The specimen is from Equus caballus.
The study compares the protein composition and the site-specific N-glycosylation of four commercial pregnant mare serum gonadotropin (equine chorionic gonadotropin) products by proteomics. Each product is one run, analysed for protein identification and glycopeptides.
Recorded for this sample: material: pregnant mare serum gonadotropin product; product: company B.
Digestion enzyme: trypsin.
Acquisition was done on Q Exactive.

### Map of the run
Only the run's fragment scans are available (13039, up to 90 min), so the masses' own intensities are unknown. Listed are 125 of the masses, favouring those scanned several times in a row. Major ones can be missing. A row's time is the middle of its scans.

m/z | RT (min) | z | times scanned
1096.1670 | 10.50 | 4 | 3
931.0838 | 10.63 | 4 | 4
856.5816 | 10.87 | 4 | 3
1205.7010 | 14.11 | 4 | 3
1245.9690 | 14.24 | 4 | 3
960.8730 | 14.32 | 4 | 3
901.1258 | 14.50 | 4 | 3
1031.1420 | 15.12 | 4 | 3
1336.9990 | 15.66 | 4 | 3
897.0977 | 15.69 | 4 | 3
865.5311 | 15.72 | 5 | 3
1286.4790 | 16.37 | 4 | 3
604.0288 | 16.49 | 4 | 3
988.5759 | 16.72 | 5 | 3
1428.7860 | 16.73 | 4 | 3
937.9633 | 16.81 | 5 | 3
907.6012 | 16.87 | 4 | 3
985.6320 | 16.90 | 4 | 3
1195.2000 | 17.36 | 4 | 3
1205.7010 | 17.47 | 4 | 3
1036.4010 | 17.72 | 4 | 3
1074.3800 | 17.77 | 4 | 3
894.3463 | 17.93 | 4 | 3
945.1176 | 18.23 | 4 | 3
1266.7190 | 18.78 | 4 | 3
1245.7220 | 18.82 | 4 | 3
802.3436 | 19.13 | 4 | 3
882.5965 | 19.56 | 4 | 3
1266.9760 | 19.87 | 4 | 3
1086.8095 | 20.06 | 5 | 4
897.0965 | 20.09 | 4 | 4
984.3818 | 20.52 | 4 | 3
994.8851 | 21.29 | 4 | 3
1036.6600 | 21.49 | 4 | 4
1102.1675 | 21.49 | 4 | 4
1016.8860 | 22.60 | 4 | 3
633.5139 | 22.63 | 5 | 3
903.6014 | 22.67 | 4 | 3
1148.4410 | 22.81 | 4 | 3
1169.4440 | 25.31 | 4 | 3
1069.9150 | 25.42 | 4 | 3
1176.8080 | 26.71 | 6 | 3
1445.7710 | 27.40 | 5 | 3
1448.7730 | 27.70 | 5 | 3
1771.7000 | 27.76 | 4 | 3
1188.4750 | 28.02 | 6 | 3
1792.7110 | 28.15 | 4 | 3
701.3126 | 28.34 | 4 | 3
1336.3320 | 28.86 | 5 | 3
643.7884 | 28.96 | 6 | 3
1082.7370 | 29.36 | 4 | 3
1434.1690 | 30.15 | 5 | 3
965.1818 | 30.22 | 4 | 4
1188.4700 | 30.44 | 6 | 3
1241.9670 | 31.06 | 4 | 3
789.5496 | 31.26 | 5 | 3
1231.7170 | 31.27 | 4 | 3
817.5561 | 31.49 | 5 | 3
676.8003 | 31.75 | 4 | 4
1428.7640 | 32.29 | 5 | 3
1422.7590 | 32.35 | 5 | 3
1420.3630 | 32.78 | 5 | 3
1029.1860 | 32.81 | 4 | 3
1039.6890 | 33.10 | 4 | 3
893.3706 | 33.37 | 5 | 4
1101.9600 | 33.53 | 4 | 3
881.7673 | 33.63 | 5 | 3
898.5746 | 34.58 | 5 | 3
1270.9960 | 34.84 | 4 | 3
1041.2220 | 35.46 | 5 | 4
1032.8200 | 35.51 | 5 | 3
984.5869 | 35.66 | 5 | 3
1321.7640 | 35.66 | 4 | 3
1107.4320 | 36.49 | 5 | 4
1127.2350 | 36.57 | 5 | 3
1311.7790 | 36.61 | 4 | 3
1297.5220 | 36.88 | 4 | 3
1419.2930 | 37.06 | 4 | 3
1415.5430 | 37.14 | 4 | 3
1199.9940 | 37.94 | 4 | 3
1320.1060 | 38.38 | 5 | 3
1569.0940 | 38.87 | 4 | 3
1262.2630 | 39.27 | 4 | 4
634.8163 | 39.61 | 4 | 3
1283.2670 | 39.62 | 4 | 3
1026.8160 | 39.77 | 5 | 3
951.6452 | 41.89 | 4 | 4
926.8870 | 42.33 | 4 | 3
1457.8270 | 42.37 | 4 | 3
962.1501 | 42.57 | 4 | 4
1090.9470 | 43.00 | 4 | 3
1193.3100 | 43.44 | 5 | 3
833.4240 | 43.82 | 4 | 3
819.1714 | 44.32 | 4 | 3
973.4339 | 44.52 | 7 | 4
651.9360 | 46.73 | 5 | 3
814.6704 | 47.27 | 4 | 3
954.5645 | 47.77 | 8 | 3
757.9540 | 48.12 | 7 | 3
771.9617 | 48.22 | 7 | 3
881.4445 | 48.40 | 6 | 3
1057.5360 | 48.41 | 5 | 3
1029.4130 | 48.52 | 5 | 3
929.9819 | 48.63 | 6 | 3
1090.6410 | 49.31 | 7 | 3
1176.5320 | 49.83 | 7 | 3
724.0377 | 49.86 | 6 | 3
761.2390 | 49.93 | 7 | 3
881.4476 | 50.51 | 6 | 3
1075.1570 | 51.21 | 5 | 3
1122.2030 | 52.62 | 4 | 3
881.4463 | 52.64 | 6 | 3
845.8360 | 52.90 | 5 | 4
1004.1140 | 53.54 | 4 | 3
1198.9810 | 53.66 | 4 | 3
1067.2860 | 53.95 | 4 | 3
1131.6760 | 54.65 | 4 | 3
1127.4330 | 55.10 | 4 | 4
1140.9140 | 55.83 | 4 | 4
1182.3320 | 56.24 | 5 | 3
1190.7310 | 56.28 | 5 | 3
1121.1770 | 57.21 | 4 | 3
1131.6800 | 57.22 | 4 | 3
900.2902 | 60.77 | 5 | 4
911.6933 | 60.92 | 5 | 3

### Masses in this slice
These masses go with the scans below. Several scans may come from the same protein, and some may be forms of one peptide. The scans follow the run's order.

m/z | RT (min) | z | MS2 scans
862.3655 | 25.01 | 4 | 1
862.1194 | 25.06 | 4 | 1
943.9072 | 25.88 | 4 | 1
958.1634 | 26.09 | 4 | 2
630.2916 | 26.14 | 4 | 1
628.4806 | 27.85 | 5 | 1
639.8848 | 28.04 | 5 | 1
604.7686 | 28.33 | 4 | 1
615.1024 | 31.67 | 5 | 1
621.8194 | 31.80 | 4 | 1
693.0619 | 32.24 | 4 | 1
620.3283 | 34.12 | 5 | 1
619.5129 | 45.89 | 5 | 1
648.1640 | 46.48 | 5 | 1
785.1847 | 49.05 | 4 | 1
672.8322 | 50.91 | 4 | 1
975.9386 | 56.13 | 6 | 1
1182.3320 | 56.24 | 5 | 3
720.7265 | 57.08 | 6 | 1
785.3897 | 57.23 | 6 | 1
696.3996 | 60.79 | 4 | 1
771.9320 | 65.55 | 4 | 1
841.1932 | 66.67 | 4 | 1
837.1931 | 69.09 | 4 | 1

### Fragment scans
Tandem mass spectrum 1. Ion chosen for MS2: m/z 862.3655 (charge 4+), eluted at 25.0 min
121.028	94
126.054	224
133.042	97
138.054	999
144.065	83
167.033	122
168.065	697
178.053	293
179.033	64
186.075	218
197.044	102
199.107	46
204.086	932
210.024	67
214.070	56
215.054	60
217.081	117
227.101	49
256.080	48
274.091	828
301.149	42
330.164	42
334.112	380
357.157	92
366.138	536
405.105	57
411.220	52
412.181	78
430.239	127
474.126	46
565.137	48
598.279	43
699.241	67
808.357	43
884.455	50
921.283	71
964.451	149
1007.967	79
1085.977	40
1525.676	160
Ions assigned: 964.451 = y(19)++; 430.239 = y(4); 217.081 = a(2); 133.042 = imm C(cam); 1007.967 = y(20)++; 921.283 = b(7); 405.105 = b(3); 884.455 = y(9); 565.137 = b(4)
Sequence: DEC(cam)C(cam)PVC(cam)PEGQVSPTDDQTTGVEGPKGDTGPR at M+1, 50%; or DEC(cam)C(cam)PVC(cam)PEGQ(deam)VSPTDDQTTGVEGPKGDTGPR, 10%; or none of these, 40%
The 1 Da shift has two readings: isotope or deamidation.
Source protein: Collagen type I alpha 1 chain (COL1A1, A0A9L0RB71), if the peptide is right

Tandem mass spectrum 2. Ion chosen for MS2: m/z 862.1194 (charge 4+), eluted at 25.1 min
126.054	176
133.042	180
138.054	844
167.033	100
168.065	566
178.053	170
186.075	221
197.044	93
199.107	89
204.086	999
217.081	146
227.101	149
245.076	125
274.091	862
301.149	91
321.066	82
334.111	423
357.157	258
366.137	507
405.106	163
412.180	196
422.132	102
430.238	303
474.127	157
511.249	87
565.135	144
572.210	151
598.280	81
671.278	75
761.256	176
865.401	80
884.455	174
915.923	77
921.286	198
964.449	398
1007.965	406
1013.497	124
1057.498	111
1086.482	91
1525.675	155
Ions assigned: 1007.965 = y(20)++; 964.449 = y(19)++; 430.238 = y(4); 357.157 = int C(cam)PV; 921.286 = b(7); 412.180 = int PEGQ; 133.042 = imm C(cam); 761.256 = b(6); 884.455 = y(9); 405.106 = b(3); 217.081 = a(2); 565.135 = b(4); 245.076 = b(2); 1013.497 = y(10); 1057.498 = y(21)++; 301.149 = int KGD; 511.249 = int PEGQV; 598.280 = int PEGQVS; 865.401 = y(17)++; 915.923 = y(18)++
Sequence: DEC(cam)C(cam)PVC(cam)PEGQVSPTDDQTTGVEGPKGDTGPR, 90%
Source protein: Collagen type I alpha 1 chain (COL1A1, A0A9L0RB71)

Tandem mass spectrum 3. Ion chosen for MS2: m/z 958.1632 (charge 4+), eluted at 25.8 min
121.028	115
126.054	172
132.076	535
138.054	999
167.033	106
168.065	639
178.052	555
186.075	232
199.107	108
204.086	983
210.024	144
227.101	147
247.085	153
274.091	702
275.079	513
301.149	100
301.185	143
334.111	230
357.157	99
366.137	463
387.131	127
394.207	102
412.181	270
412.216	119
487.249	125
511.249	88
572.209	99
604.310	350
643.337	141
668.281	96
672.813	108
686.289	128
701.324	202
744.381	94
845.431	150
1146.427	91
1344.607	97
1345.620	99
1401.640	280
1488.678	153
Ions assigned: 275.079 = b(2); 1401.640 = y(13); 412.181 = int PEGQ; 701.324 = y(13)++; 247.085 = a(2); 1488.678 = y(14); 845.431 = y(8); 301.185 = y(3); 643.337 = y(6); 686.289 = b(7); 387.131 = int C(cam)PE; 487.249 = y(4); 412.216 = int QVSP; 357.157 = int C(cam)PV; 668.281 = b(7)-H2O; 744.381 = y(7); 511.249 = int PEGQV
Sequence: NC(cam)PGASVPKDEC(cam)C(cam)PVC(cam)PEGQVSPTDDQTTGVE(cam)GPK, 30%; or NC(cam)PGASVPKDEC(cam)C(cam)PVC(cam)PEGQVSPTDDQTTGVEGPK(cam), 5%; or none of these, 65%
Positional isomers that this scan does not fully resolve.
Source protein: Collagen type I alpha 1 chain (COL1A1, A0A9L0RB71), if the peptide is right

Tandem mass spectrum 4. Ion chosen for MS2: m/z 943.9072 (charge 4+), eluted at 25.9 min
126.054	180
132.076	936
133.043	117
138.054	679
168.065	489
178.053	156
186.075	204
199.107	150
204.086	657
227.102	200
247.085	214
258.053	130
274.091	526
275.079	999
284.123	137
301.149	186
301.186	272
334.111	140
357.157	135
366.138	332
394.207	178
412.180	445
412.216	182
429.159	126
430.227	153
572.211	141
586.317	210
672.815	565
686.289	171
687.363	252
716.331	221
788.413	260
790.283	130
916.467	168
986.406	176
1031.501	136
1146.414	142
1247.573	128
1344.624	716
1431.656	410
Ions assigned: 275.079 = b(2); 1344.624 = y(13); 672.815 = y(13)++; 412.180 = int PEGQ; 1431.656 = y(14); 301.186 = y(3); 788.413 = y(8); 687.363 = y(7); 716.331 = y(14)++; 247.085 = a(2); 586.317 = y(6); 227.102 = int PE; 412.216 = y(4)-H2O; 686.289 = b(7); 916.467 = y(9); 430.227 = y(4); 199.107 = int PT; 284.123 = int PEG; 1031.501 = y(10); 357.157 = int C(cam)PV; 258.053 = b(2)-NH3; 790.283 = int PKDEC(cam)C(cam); 1247.573 = y(12); 429.159 = int PTDD; 133.043 = imm C(cam)
Sequence: NC(cam)PGASVPKDEC(cam)C(cam)PVC(cam)PEGQVSPTDDQTTGVEGPK, 90%
Source protein: Collagen type I alpha 1 chain (COL1A1, A0A9L0RB71)

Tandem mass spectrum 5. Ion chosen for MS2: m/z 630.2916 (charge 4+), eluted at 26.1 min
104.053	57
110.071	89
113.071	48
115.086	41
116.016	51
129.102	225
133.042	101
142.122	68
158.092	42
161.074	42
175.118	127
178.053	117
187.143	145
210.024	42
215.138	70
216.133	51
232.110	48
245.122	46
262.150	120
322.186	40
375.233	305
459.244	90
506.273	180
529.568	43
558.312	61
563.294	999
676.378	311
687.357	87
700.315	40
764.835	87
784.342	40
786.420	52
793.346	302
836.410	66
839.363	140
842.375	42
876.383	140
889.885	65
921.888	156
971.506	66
Ions assigned: 563.294 = y(5); 676.378 = y(6); 375.233 = y(3); 793.346 = b(14)++; 506.273 = y(4); 921.888 = b(16)++; 175.118 = y(1); 262.150 = y(2); 133.042 = imm C(cam); 110.071 = imm H; 764.835 = b(13)++; 836.410 = y(7); 104.053 = imm M; 216.133 = b(2); 245.122 = y(2)-NH3; 158.092 = y(1)-NH3; 784.342 = b(14)-H2O++; 700.315 = b(12)++
Sequence: SKKEDSC(cam)QLDHAQ(deam)GPC(cam)LGMISR, 65%; or SKKEDSC(cam)Q(deam)LDHAQGPC(cam)LGMISR, 25%
Positional isomers that this scan does not fully resolve.
Source protein: Inter-alpha-trypsin inhibitor (P04365)

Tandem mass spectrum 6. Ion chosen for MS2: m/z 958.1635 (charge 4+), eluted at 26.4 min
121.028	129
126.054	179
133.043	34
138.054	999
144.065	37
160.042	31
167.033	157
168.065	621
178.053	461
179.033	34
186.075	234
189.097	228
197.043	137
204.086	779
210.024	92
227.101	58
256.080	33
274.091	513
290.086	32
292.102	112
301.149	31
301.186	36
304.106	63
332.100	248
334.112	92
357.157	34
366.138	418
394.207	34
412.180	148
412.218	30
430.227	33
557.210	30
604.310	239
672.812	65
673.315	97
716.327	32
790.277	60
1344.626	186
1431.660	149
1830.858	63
Ions assigned: 332.100 = b(2); 1344.626 = y(13); 1431.660 = y(14); 673.315 = y(13)++ 13C; 672.812 = y(13)++; 304.106 = a(2); 301.186 = y(3); 133.043 = imm C(cam); 430.227 = y(4); 716.327 = y(14)++; 557.210 = b(5); 412.218 = y(4)-H2O
Sequence: (cam)-NC(cam)PGASVPKDEC(cam)C(cam)PVC(cam)PEGQVSPTDDQTTGVEGPK, 40%; or none of these, 60%
Source protein: Collagen type I alpha 1 chain (COL1A1, A0A9L0RB71), if the peptide is right

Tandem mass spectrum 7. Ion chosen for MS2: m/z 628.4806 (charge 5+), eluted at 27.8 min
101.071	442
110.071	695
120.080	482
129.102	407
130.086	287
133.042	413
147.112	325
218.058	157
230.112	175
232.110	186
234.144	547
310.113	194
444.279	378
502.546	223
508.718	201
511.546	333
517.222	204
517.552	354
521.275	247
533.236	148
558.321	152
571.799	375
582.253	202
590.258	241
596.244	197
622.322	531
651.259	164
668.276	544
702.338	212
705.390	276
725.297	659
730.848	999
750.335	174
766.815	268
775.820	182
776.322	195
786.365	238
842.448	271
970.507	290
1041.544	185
Ions assigned: 730.848 = y(14)++; 110.071 = imm H; 725.297 = b(13)++; 234.144 = y(2); 668.276 = b(12)++; 622.322 = y(12)++; 120.080 = imm F; 101.071 = imm Q; 133.042 = imm C(cam); 129.102 = y(1)-H2O; 444.279 = y(4); 571.799 = y(11)++; 517.552 = b(14)+++; 147.112 = y(1); 970.507 = y(9); 130.086 = y(1)-NH3; 705.390 = y(6); 842.448 = y(7); 766.815 = b(14)-H2O++; 521.275 = y(10)++; 786.365 = y(15)-NH3++; 702.338 = y(13)++; 582.253 = b(10)++; 508.718 = b(9)++; 776.322 = b(14)++ 13C; 310.113 = b(3); 1041.544 = y(10); 775.820 = b(14)++; 230.112 = int TQ; 750.335 = b(7); 651.259 = b(6); 218.058 = int GC(cam); 558.321 = y(5)
Sequence: GDHGFHVHEFGDNTQGC(cam)TTAGAHFNPLSK, 99%
Source protein: Superoxide dismutase [Cu-Zn] (SOD1, P00443)

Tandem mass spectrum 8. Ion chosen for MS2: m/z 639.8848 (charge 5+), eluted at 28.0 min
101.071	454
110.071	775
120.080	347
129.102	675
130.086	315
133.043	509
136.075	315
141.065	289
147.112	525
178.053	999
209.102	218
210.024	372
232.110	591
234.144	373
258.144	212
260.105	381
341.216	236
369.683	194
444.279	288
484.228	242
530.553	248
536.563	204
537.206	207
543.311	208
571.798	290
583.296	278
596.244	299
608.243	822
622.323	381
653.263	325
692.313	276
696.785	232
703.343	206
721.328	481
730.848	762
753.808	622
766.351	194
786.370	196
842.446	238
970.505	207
Ions assigned: 110.071 = imm H; 730.848 = y(14)++; 129.102 = y(1)-H2O; 753.808 = b(13)++; 147.112 = y(1); 133.043 = imm C(cam); 101.071 = imm Q; 622.323 = y(12)++; 234.144 = y(2); 120.080 = imm F; 130.086 = y(1)-NH3; 571.798 = y(11)++; 444.279 = y(4); 842.446 = y(7); 696.785 = b(12)++; 970.505 = y(9); 786.370 = y(15)-NH3++
Sequence: GDH(cam)GFHVHEFGDNTQGC(cam)TTAGAHFNPLSK, 10%; or GDHGFH(cam)VHEFGDNTQGC(cam)TTAGAHFNPLSK, 10%; or GDHGFHVH(cam)EFGDNTQGC(cam)TTAGAHFNPLSK, 10%; or none of these, 70%
Positional isomers that this scan does not fully resolve.
Source protein: Superoxide dismutase [Cu-Zn] (SOD1, P00443), if the peptide is right

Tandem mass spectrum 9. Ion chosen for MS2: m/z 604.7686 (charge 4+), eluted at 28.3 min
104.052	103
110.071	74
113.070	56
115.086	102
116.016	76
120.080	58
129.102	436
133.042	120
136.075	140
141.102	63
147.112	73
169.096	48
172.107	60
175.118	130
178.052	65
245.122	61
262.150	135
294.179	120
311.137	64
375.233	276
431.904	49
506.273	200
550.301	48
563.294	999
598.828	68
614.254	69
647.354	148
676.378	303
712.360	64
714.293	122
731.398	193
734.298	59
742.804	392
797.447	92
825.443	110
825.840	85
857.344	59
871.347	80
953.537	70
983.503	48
Ions assigned: none made
Sequence: unassigned

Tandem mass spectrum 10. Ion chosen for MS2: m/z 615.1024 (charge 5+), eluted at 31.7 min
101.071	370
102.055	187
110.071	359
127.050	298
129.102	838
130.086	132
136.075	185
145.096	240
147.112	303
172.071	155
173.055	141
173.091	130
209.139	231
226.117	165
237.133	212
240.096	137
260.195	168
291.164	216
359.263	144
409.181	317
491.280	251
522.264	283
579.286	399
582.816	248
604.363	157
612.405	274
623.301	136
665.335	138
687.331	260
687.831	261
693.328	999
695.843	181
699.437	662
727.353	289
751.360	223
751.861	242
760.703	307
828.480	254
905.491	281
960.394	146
Ions assigned: 693.328 = b(7); 129.102 = y(1)-H2O; 579.286 = b(6); 110.071 = imm H; 409.181 = b(4); 760.703 = y(22)+++; 147.112 = y(1); 522.264 = b(5); 905.491 = y(9); 491.280 = y(5); 582.816 = y(11)++; 145.096 = int TA-CO; 209.139 = a(2); 291.164 = y(3); 237.133 = b(2); 102.055 = imm E; 604.363 = y(6); 172.071 = int GN; 173.055 = int GD; 665.335 = a(7); 130.086 = y(1)-NH3; 173.091 = int TA
Sequence: HVGDLGNVTADENGKADVDMKDSVISLSGK, 90%
Source protein: Superoxide dismutase [Cu-Zn] (SOD1, P00443)

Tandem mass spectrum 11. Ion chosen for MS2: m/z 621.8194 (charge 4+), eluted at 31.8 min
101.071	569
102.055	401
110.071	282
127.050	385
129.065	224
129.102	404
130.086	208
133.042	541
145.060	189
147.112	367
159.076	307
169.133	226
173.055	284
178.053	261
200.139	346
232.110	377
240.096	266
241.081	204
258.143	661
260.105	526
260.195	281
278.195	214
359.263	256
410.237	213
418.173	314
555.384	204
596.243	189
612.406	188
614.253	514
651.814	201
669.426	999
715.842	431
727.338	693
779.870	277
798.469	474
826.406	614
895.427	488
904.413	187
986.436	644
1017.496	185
Ions assigned: 669.426 = y(7); 101.071 = imm Q; 798.469 = y(8); 715.842 = b(13)++; 129.102 = y(1)-H2O; 102.055 = imm E; 147.112 = y(1); 173.055 = b(2); 110.071 = imm H; 260.195 = y(2); 779.870 = b(14)++; 359.263 = y(3); 278.195 = y(5)++; 130.086 = y(1)-NH3; 555.384 = y(5); 651.814 = b(12)++; 145.060 = a(2); 612.406 = y(6)
Sequence: GDGPVHGVIH(cam)FEQQQEGGPVVLK, 30%; or GDGPVH(cam)GVIHFEQQQEGGPVVLK, 30%; or none of these, 40%
Positional isomers that this scan does not fully resolve.
Source protein: Superoxide dismutase [Cu-Zn] (SOD1, P00443), if the peptide is right

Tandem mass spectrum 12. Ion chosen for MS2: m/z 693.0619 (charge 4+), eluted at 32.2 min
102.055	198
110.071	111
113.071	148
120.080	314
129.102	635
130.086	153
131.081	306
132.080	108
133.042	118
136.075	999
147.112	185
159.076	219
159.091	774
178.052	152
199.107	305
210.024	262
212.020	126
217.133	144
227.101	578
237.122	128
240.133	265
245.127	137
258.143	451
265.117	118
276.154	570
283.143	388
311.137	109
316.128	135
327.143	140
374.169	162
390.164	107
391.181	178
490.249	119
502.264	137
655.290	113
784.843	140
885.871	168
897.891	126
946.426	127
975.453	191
Ions assigned: 136.075 = imm Y; 159.091 = imm W; 129.102 = y(1)-H2O; 227.101 = int EP; 276.154 = y(2); 258.143 = y(2)-H2O; 120.080 = imm F; 131.081 = a(2); 199.107 = int EP-CO; 159.076 = b(2); 102.055 = imm E; 975.453 = b(8); 147.112 = y(1); 391.181 = y(3); 374.169 = int PFE; 130.086 = y(1)-NH3; 217.133 = int PF-CO; 327.143 = b(3)-H2O; 784.843 = y(12)++; 502.264 = int EKPF; 245.127 = int PF; 316.128 = int WE; 237.122 = int YT-CO; 946.426 = y(7); 897.891 = y(14)++; 490.249 = y(4); 265.117 = int YT; 110.071 = imm H; 390.164 = int PEY
Sequence: GTWEKPFEPEYTTEQDFH(cam)VDEK, 35%; or none of these, 65%
Source protein: a variant or close relative of Serpin family A member 1 (SERPINA1, F7CYP1), if the peptide is right

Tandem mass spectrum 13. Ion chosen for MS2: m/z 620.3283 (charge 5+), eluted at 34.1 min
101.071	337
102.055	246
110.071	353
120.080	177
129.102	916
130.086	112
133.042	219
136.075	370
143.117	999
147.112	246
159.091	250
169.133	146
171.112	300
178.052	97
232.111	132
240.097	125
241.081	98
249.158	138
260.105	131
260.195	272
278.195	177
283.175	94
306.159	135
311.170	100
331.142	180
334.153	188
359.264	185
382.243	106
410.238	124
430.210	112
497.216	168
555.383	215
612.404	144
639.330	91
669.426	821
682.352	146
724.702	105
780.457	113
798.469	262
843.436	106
Ions assigned: 143.117 = a(2); 129.102 = y(1)-H2O; 669.426 = y(7); 110.071 = imm H; 101.071 = imm Q; 171.112 = b(2); 260.195 = y(2); 798.469 = y(8); 102.055 = imm E; 147.112 = y(1); 133.042 = imm C(cam); 555.383 = y(5); 359.264 = y(3); 331.142 = b(3); 120.080 = imm F; 278.195 = y(5)++; 612.404 = y(6); 232.111 = int VC(cam)-CO; 260.105 = int VC(cam); 780.457 = y(8)-H2O; 430.210 = b(4); 130.086 = y(1)-NH3; 843.436 = b(8); 724.702 = b(20)+++; 311.170 = int GGPV; 639.330 = b(18)+++
Sequence: AVC(cam)VLKGDGPVHGVIHFEQQQEGGPVVLK, 90%
Source protein: Superoxide dismutase [Cu-Zn] (SOD1, P00443)

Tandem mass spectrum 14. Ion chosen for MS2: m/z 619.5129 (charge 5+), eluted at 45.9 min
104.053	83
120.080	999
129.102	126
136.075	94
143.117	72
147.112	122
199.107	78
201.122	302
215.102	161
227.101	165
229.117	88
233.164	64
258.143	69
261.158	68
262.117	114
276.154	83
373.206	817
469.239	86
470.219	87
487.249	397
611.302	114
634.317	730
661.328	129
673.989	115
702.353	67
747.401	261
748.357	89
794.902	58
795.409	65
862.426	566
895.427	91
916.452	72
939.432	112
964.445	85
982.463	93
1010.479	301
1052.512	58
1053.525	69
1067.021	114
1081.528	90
Ions assigned: 120.080 = imm F; 373.206 = y(3); 634.317 = y(5); 862.426 = y(7); 487.249 = y(4); 201.122 = int DL-CO; 1010.479 = b(17)++; 747.401 = y(6); 227.101 = int PE; 215.102 = int VD; 661.328 = b(5); 129.102 = y(1)-H2O; 147.112 = y(1); 673.989 = b(17)+++; 262.117 = int FN; 1067.021 = b(18)++; 611.302 = b(15)+++; 982.463 = b(8); 895.427 = b(7); 1081.528 = b(9); 748.357 = b(6); 229.117 = int DL; 470.219 = y(4)-NH3; 469.239 = y(4)-H2O; 964.445 = b(8)-H2O; 104.053 = imm M; 276.154 = y(2); 199.107 = int PE-CO; 916.452 = b(15)++; 1053.525 = a(9); 258.143 = y(2)-H2O; 261.158 = int LF; 795.409 = b(13)++ 13C; 233.164 = int LF-CO; 794.902 = b(13)++
Sequence: FRIEDSFSVKEHLQDMGLVDLFNPEK, 99%
Source protein: Antithrombin-III (SERPINC1, A0A9L0S3J2)

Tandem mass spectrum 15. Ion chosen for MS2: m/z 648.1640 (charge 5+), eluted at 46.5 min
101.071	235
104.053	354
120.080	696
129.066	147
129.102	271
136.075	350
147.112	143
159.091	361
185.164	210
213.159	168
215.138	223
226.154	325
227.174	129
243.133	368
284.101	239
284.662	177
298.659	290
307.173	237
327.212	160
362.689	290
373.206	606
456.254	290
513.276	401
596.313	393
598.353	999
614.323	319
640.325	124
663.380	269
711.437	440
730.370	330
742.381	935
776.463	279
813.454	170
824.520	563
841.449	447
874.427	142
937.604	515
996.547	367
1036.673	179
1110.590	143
Ions assigned: 598.353 = y(5); 742.381 = b(7); 120.080 = b(2)-NH3++; 373.206 = y(3); 824.520 = y(7); 937.604 = y(8); 841.449 = b(8); 711.437 = y(6); 513.276 = b(5); 596.313 = b(6)-H2O; 243.133 = int IE; 104.053 = imm M; 226.154 = int PK; 614.323 = b(6); 456.254 = b(4); 298.659 = b(6)-H2O++; 362.689 = b(7)-H2O++; 129.102 = y(1)-H2O; 101.071 = imm Q; 215.138 = int IT; 185.164 = int VI-CO; 1036.673 = y(9); 813.454 = b(15)++; 213.159 = int VI; 327.212 = b(3); 147.112 = y(1); 227.174 = int LI
Sequence: RVAEGTQVIELPFKGDDITMVLILPKPEK, 99%
Source protein: Antithrombin-III (SERPINC1, A0A9L0S3J2)

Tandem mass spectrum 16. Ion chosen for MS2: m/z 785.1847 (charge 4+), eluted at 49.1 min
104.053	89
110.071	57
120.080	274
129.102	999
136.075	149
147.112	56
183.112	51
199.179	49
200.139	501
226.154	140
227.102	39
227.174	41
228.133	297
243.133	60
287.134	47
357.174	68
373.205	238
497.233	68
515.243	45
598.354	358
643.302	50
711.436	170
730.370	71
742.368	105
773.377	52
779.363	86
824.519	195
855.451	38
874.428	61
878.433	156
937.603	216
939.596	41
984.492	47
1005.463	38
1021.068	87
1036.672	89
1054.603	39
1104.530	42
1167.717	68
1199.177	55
Relative to scan 15, this peptide measures about 99.07 Da lighter. Recurring here: that scan's y(1), y(3), y(5), y(6), y(7), y(8) and y(9). Moved by the same mass: that scan's b(3) to 228.133 (b(2) here), b(4) to 357.174 (b(3) here), b(6) to 515.243 (b(5) here), b(7) to 643.302 (b(6) here), b(8) to 742.368 (b(7) here).
Ions assigned: 129.102 = a(1); 200.139 = a(2); 598.354 = y(5); 228.133 = b(2); 120.080 = imm F; 373.205 = y(3); 937.603 = y(8); 824.519 = y(7); 711.436 = y(6); 226.154 = int PK; 742.368 = b(7); 1036.672 = y(9); 104.053 = imm M; 1021.068 = y(18)++; 1167.717 = y(10); 497.233 = b(5)-H2O; 357.174 = b(3); 243.133 = int IE; 147.112 = y(1); 643.302 = b(6); 199.179 = int LI-CO; 287.134 = int GTQ; 984.492 = b(9); 515.243 = b(5); 227.174 = int LI; 227.102 = int PE; 855.451 = b(8)
Sequence: (cam)-VAEGTQVIELPFKGDDITMVLILPKPEK, 70%; or none of these, 30%
Source protein: Antithrombin-III (SERPINC1, A0A9L0S3J2), if the peptide is right

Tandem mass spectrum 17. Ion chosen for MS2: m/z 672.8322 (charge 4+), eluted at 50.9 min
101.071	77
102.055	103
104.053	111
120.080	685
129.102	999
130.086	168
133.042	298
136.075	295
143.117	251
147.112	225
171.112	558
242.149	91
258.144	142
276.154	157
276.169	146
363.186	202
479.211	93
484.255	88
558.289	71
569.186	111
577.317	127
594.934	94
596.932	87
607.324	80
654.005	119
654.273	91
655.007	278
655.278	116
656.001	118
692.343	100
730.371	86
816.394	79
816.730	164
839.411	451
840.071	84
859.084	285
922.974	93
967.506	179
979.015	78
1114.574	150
Ions assigned: 129.102 = y(1)-H2O; 120.080 = imm F; 171.112 = b(2); 839.411 = y(7); 133.042 = imm C(cam); 859.084 = y(22)+++; 143.117 = a(2); 147.112 = y(1); 363.186 = y(3); 967.506 = y(8); 130.086 = y(1)-NH3; 816.730 = y(20)+++ 13C; 276.154 = y(2); 1114.574 = y(9); 276.169 = int FK; 258.144 = y(2)-H2O; 577.317 = y(5); 104.053 = imm M; 102.055 = imm E; 692.343 = y(6); 242.149 = b(3); 484.255 = y(8)++; 840.071 = y(21)+++; 607.324 = y(10)++; 816.394 = y(20)+++; 979.015 = y(16)++
Sequence: LGAC(cam)DNTLKELMEVFKFDTISEK, 99%
Source protein: Antithrombin-III (SERPINC1, A0A9L0S3J2)

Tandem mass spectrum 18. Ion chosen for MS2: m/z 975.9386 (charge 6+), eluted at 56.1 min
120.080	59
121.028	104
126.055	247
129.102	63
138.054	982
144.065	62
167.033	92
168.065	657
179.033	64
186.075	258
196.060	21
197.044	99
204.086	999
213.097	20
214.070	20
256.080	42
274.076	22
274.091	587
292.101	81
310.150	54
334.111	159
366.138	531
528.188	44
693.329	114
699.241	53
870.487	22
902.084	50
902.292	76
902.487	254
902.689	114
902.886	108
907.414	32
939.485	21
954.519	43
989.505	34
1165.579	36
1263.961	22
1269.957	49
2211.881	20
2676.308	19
Ions assigned: none made
Sequence: no peptide assigned

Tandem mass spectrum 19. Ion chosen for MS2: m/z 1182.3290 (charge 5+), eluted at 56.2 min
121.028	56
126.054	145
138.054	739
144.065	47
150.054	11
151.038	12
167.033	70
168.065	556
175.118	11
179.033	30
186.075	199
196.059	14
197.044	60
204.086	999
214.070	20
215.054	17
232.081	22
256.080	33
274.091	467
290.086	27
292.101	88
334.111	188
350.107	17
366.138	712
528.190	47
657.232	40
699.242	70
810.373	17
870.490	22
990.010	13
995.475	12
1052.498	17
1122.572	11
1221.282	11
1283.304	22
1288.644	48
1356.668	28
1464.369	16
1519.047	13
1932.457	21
Ions assigned: none made
Sequence: no confident match

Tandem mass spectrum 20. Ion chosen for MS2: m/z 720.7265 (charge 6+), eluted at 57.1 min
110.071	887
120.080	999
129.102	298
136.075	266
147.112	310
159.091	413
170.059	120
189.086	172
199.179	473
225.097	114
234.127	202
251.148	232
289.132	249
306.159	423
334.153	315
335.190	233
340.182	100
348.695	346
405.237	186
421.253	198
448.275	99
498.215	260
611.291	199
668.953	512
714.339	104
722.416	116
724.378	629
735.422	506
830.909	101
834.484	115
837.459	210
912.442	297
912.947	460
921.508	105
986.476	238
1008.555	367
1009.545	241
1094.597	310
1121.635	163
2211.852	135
Ions assigned: 120.080 = imm F; 110.071 = imm H; 724.378 = b(6); 735.422 = y(7); 199.179 = a(2); 159.091 = y(3)-H2O++; 1008.555 = y(10); 147.112 = y(1); 129.102 = y(1)-H2O; 335.190 = y(3); 251.148 = int HL; 837.459 = b(7); 611.291 = b(5); 421.253 = int LAVH; 189.086 = int ST; 1121.635 = y(11); 834.484 = y(8); 225.097 = int SH; 921.508 = y(9); 448.275 = y(4)
Sequence: LLSHC(cam)LLSTLAVHLPNDFTPAVHASLDKFLSSVSTVLTSK, 90%
Source protein: Hemoglobin subunit alpha (HBA, P01958) (or a close relative)

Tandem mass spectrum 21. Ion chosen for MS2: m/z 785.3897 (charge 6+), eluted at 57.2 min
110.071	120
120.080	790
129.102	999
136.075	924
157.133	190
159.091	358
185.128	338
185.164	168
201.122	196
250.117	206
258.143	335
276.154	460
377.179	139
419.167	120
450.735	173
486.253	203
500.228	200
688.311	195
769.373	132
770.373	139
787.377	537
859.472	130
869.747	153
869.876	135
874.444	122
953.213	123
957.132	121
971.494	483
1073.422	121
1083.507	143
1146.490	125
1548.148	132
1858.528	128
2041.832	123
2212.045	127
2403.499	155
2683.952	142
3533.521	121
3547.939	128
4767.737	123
Ions assigned: 129.102 = y(1)-H2O; 136.075 = imm Y; 120.080 = imm F; 787.377 = b(7); 971.494 = b(9); 276.154 = y(2); 159.091 = imm W; 185.128 = int LA; 258.143 = y(2)-H2O; 486.253 = b(9)++; 500.228 = y(8)-H2O++; 201.122 = a(2); 688.311 = b(6); 157.133 = int LA-CO; 450.735 = b(8)++; 377.179 = int VNY; 769.373 = b(7)-H2O; 1146.490 = y(9); 110.071 = imm H
Sequence: DLDKDTVLALVNYIFFKGTWEKPFEPEYTTEQDFHVDEK, 60%; or none of these, 40%
Source protein: a variant or close relative of Serpin family A member 1 (SERPINA1, F7CYP1), if the peptide is right

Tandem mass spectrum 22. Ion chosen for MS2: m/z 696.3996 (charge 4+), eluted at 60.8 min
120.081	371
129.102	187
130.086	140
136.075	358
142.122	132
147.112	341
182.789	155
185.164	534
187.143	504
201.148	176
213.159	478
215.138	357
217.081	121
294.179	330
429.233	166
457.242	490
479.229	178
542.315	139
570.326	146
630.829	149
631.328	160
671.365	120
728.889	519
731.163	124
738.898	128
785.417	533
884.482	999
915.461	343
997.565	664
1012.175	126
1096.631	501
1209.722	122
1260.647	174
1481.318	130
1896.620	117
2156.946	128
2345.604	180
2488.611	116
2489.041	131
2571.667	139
Ions assigned: 884.482 = y(7); 997.565 = y(8); 185.164 = int VI-CO; 785.417 = y(6); 728.889 = b(14)-H2O++; 187.143 = a(2); 1096.631 = y(9); 457.242 = y(3); 213.159 = int VI; 120.081 = imm F; 136.075 = imm Y; 215.138 = b(2); 147.112 = y(1); 294.179 = y(2); 129.102 = y(1)-H2O; 1260.647 = b(12); 429.233 = b(4); 631.328 = b(12)++ 13C; 630.829 = b(12)++; 570.326 = y(4); 130.086 = y(1)-NH3; 542.315 = b(5); 1209.722 = y(10); 217.081 = int TD; 671.365 = y(5)
Sequence: ITDVIPHGAINELTVLVLVNTIYFK, 99%
Source protein: Antithrombin-III (SERPINC1, A0A9L0S3J2)

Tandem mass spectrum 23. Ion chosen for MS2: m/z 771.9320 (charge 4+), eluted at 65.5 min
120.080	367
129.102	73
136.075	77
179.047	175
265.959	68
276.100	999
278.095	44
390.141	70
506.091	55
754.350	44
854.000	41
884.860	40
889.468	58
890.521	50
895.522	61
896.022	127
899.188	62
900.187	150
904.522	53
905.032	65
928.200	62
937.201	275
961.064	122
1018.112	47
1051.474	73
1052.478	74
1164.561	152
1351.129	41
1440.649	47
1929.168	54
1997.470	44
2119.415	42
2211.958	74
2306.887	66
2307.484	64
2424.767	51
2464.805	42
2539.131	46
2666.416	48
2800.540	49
Ions assigned: 276.100 = y(2); 120.080 = imm F; 937.201 = b(25)+++; 179.047 = y(1); 1164.561 = y(10); 896.022 = b(16)-H2O++ 13C; 961.064 = b(17)++; 1052.478 = y(9) 13C; 1051.474 = y(9); 390.141 = y(3); 899.188 = b(24)+++; 895.522 = b(16)-H2O++; 904.522 = b(16)++; 854.000 = b(15)++
Sequence: ANRPFLVLIREVALNTIIFMGRVANPC(cam), 90%
Source protein: Antithrombin-III (SERPINC1, A0A9L0S3J2)

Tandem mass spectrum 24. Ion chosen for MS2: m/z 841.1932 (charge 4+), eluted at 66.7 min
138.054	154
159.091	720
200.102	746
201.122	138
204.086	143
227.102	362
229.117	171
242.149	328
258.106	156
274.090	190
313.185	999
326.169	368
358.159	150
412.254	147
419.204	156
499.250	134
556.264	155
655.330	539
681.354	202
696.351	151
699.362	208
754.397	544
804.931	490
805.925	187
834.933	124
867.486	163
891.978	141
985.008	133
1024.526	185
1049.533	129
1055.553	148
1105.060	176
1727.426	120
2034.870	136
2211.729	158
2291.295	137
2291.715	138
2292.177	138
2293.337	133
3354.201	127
Ions assigned: 159.091 = imm W; 754.397 = y(6); 655.330 = y(5); 326.169 = int PEV; 699.362 = b(6); 681.354 = b(6)-H2O; 1024.526 = b(9); 229.117 = b(2); 867.486 = y(7); 419.204 = y(3); 556.264 = y(4); 696.351 = int PEVLQE; 358.159 = int LDE; 201.122 = a(2); 499.250 = int EQQL; 834.933 = y(14)++
Sequence: VEQQLTPEVLQEWLDELTETLLVVHM(ox)PR, 90%
Source protein: Antithrombin-III (SERPINC1, A0A9L0S3J2)

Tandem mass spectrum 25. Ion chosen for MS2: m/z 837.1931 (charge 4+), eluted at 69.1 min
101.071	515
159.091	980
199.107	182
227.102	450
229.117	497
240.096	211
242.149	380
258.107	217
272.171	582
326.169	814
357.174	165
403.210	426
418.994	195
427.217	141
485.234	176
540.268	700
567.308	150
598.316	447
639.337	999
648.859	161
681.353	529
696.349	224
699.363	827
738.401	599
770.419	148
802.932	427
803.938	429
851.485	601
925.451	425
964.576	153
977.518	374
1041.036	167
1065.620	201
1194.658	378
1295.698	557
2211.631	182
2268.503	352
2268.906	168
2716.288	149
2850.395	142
Compared with scan 24, this peptide measures about 16.00 Da lighter. Recurring here: that scan's b(2) and b(6). Moved by the same mass: that scan's y(3) to 403.210, y(4) to 540.268, y(5) to 639.337, y(6) to 738.401, y(7) to 851.485.
Ions assigned: 639.337 = y(5); 159.091 = imm W; 699.363 = b(6); 326.169 = int PEV; 540.268 = y(4); 851.485 = y(7); 738.401 = y(6); 272.171 = y(2); 1295.698 = y(11); 681.353 = b(6)-H2O; 101.071 = imm Q; 229.117 = b(2); 227.102 = int PE; 598.316 = b(5); 403.210 = y(3); 925.451 = b(8); 242.149 = int QL; 1194.658 = y(10); 696.349 = int PEVLQE; 258.107 = int EQ; 240.096 = int EQ-H2O; 1065.620 = y(9); 199.107 = int TP; 485.234 = b(4); 1041.036 = y(17)++; 357.174 = b(3); 964.576 = y(8); 567.308 = int PEVLQ; 427.217 = int TPEV
Sequence: VEQQLTPEVLQEWLDELTETLLVVHMPR, 99%
Source protein: Antithrombin-III (SERPINC1, A0A9L0S3J2)

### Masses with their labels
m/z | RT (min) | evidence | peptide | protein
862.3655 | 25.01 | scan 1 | DEC(cam)C(cam)PVC(cam)PEGQVSPTDDQTTGVEGPKGDTGPR at M+1 (only a guess) | COL1A1, if the peptide is right
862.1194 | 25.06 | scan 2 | DEC(cam)C(cam)PVC(cam)PEGQVSPTDDQTTGVEGPKGDTGPR | COL1A1
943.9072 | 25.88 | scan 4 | NC(cam)PGASVPKDEC(cam)C(cam)PVC(cam)PEGQVSPTDDQTTGVEGPK | COL1A1
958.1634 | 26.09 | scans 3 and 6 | (cam)-NC(cam)PGASVPKDEC(cam)C(cam)PVC(cam)PEGQVSPTDDQTTGVEGPK (only a guess) | COL1A1, if the peptide is right
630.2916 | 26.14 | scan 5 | SKKEDSC(cam)QLDHAQ(deam)GPC(cam)LGMISR (site uncertain) | Inter-alpha-trypsin inhibitor (P04365)
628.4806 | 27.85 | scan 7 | GDHGFHVHEFGDNTQGC(cam)TTAGAHFNPLSK | SOD1
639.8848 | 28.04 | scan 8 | GDH(cam)GFHVHEFGDNTQGC(cam)TTAGAHFNPLSK (only a guess) | SOD1, if the peptide is right
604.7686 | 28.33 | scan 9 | unassigned | -
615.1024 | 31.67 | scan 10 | HVGDLGNVTADENGKADVDMKDSVISLSGK | SOD1
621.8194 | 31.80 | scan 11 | GDGPVHGVIH(cam)FEQQQEGGPVVLK (only a guess) | SOD1, if the peptide is right
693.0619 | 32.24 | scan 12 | GTWEKPFEPEYTTEQDFH(cam)VDEK (only a guess) | a variant or close relative of SERPINA1, if the peptide is right
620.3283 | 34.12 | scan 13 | AVC(cam)VLKGDGPVHGVIHFEQQQEGGPVVLK | SOD1
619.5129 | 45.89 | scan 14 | FRIEDSFSVKEHLQDMGLVDLFNPEK | SERPINC1
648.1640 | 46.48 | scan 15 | RVAEGTQVIELPFKGDDITMVLILPKPEK | SERPINC1
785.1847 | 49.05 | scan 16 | (cam)-VAEGTQVIELPFKGDDITMVLILPKPEK (uncertain) | SERPINC1, if the peptide is right
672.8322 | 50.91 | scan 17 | LGAC(cam)DNTLKELMEVFKFDTISEK | SERPINC1
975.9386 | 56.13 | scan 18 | unassigned | -
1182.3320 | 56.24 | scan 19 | unassigned | -
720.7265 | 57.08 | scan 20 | LLSHC(cam)LLSTLAVHLPNDFTPAVHASLDKFLSSVSTVLTSK | HBA (or a close relative)
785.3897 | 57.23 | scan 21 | DLDKDTVLALVNYIFFKGTWEKPFEPEYTTEQDFHVDEK (uncertain) | a variant or close relative of SERPINA1, if the peptide is right
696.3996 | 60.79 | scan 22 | ITDVIPHGAINELTVLVLVNTIYFK | SERPINC1
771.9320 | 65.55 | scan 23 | ANRPFLVLIREVALNTIIFMGRVANPC(cam) | SERPINC1
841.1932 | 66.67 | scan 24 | VEQQLTPEVLQEWLDELTETLLVVHM(ox)PR | SERPINC1
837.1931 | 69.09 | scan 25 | VEQQLTPEVLQEWLDELTETLLVVHMPR | SERPINC1

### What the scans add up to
- Scans 2 and 4: 2 peptides of Collagen type I alpha 1 chain (COL1A1, A0A9L0RB71). These scans cover residues 72-112 of its 1455 residues. Scans 1, 3 and 6 may belong here too.
- Scans 7, 10 and 13: 3 peptides of Superoxide dismutase [Cu-Zn] (SOD1, P00443). These scans cover residues 5-33, 42-70 and 81-110 of its 154 residues. Scans 8 and 11 may belong here too.
- Scans 14, 15, 17, 22, 23, 24 and 25: 6 peptides of Antithrombin-III (SERPINC1, A0A9L0S3J2). These scans cover residues 186-208, 292-316, 356-384, 389-442 and 498-524 of its 524 residues. Scan 16 may belong here too.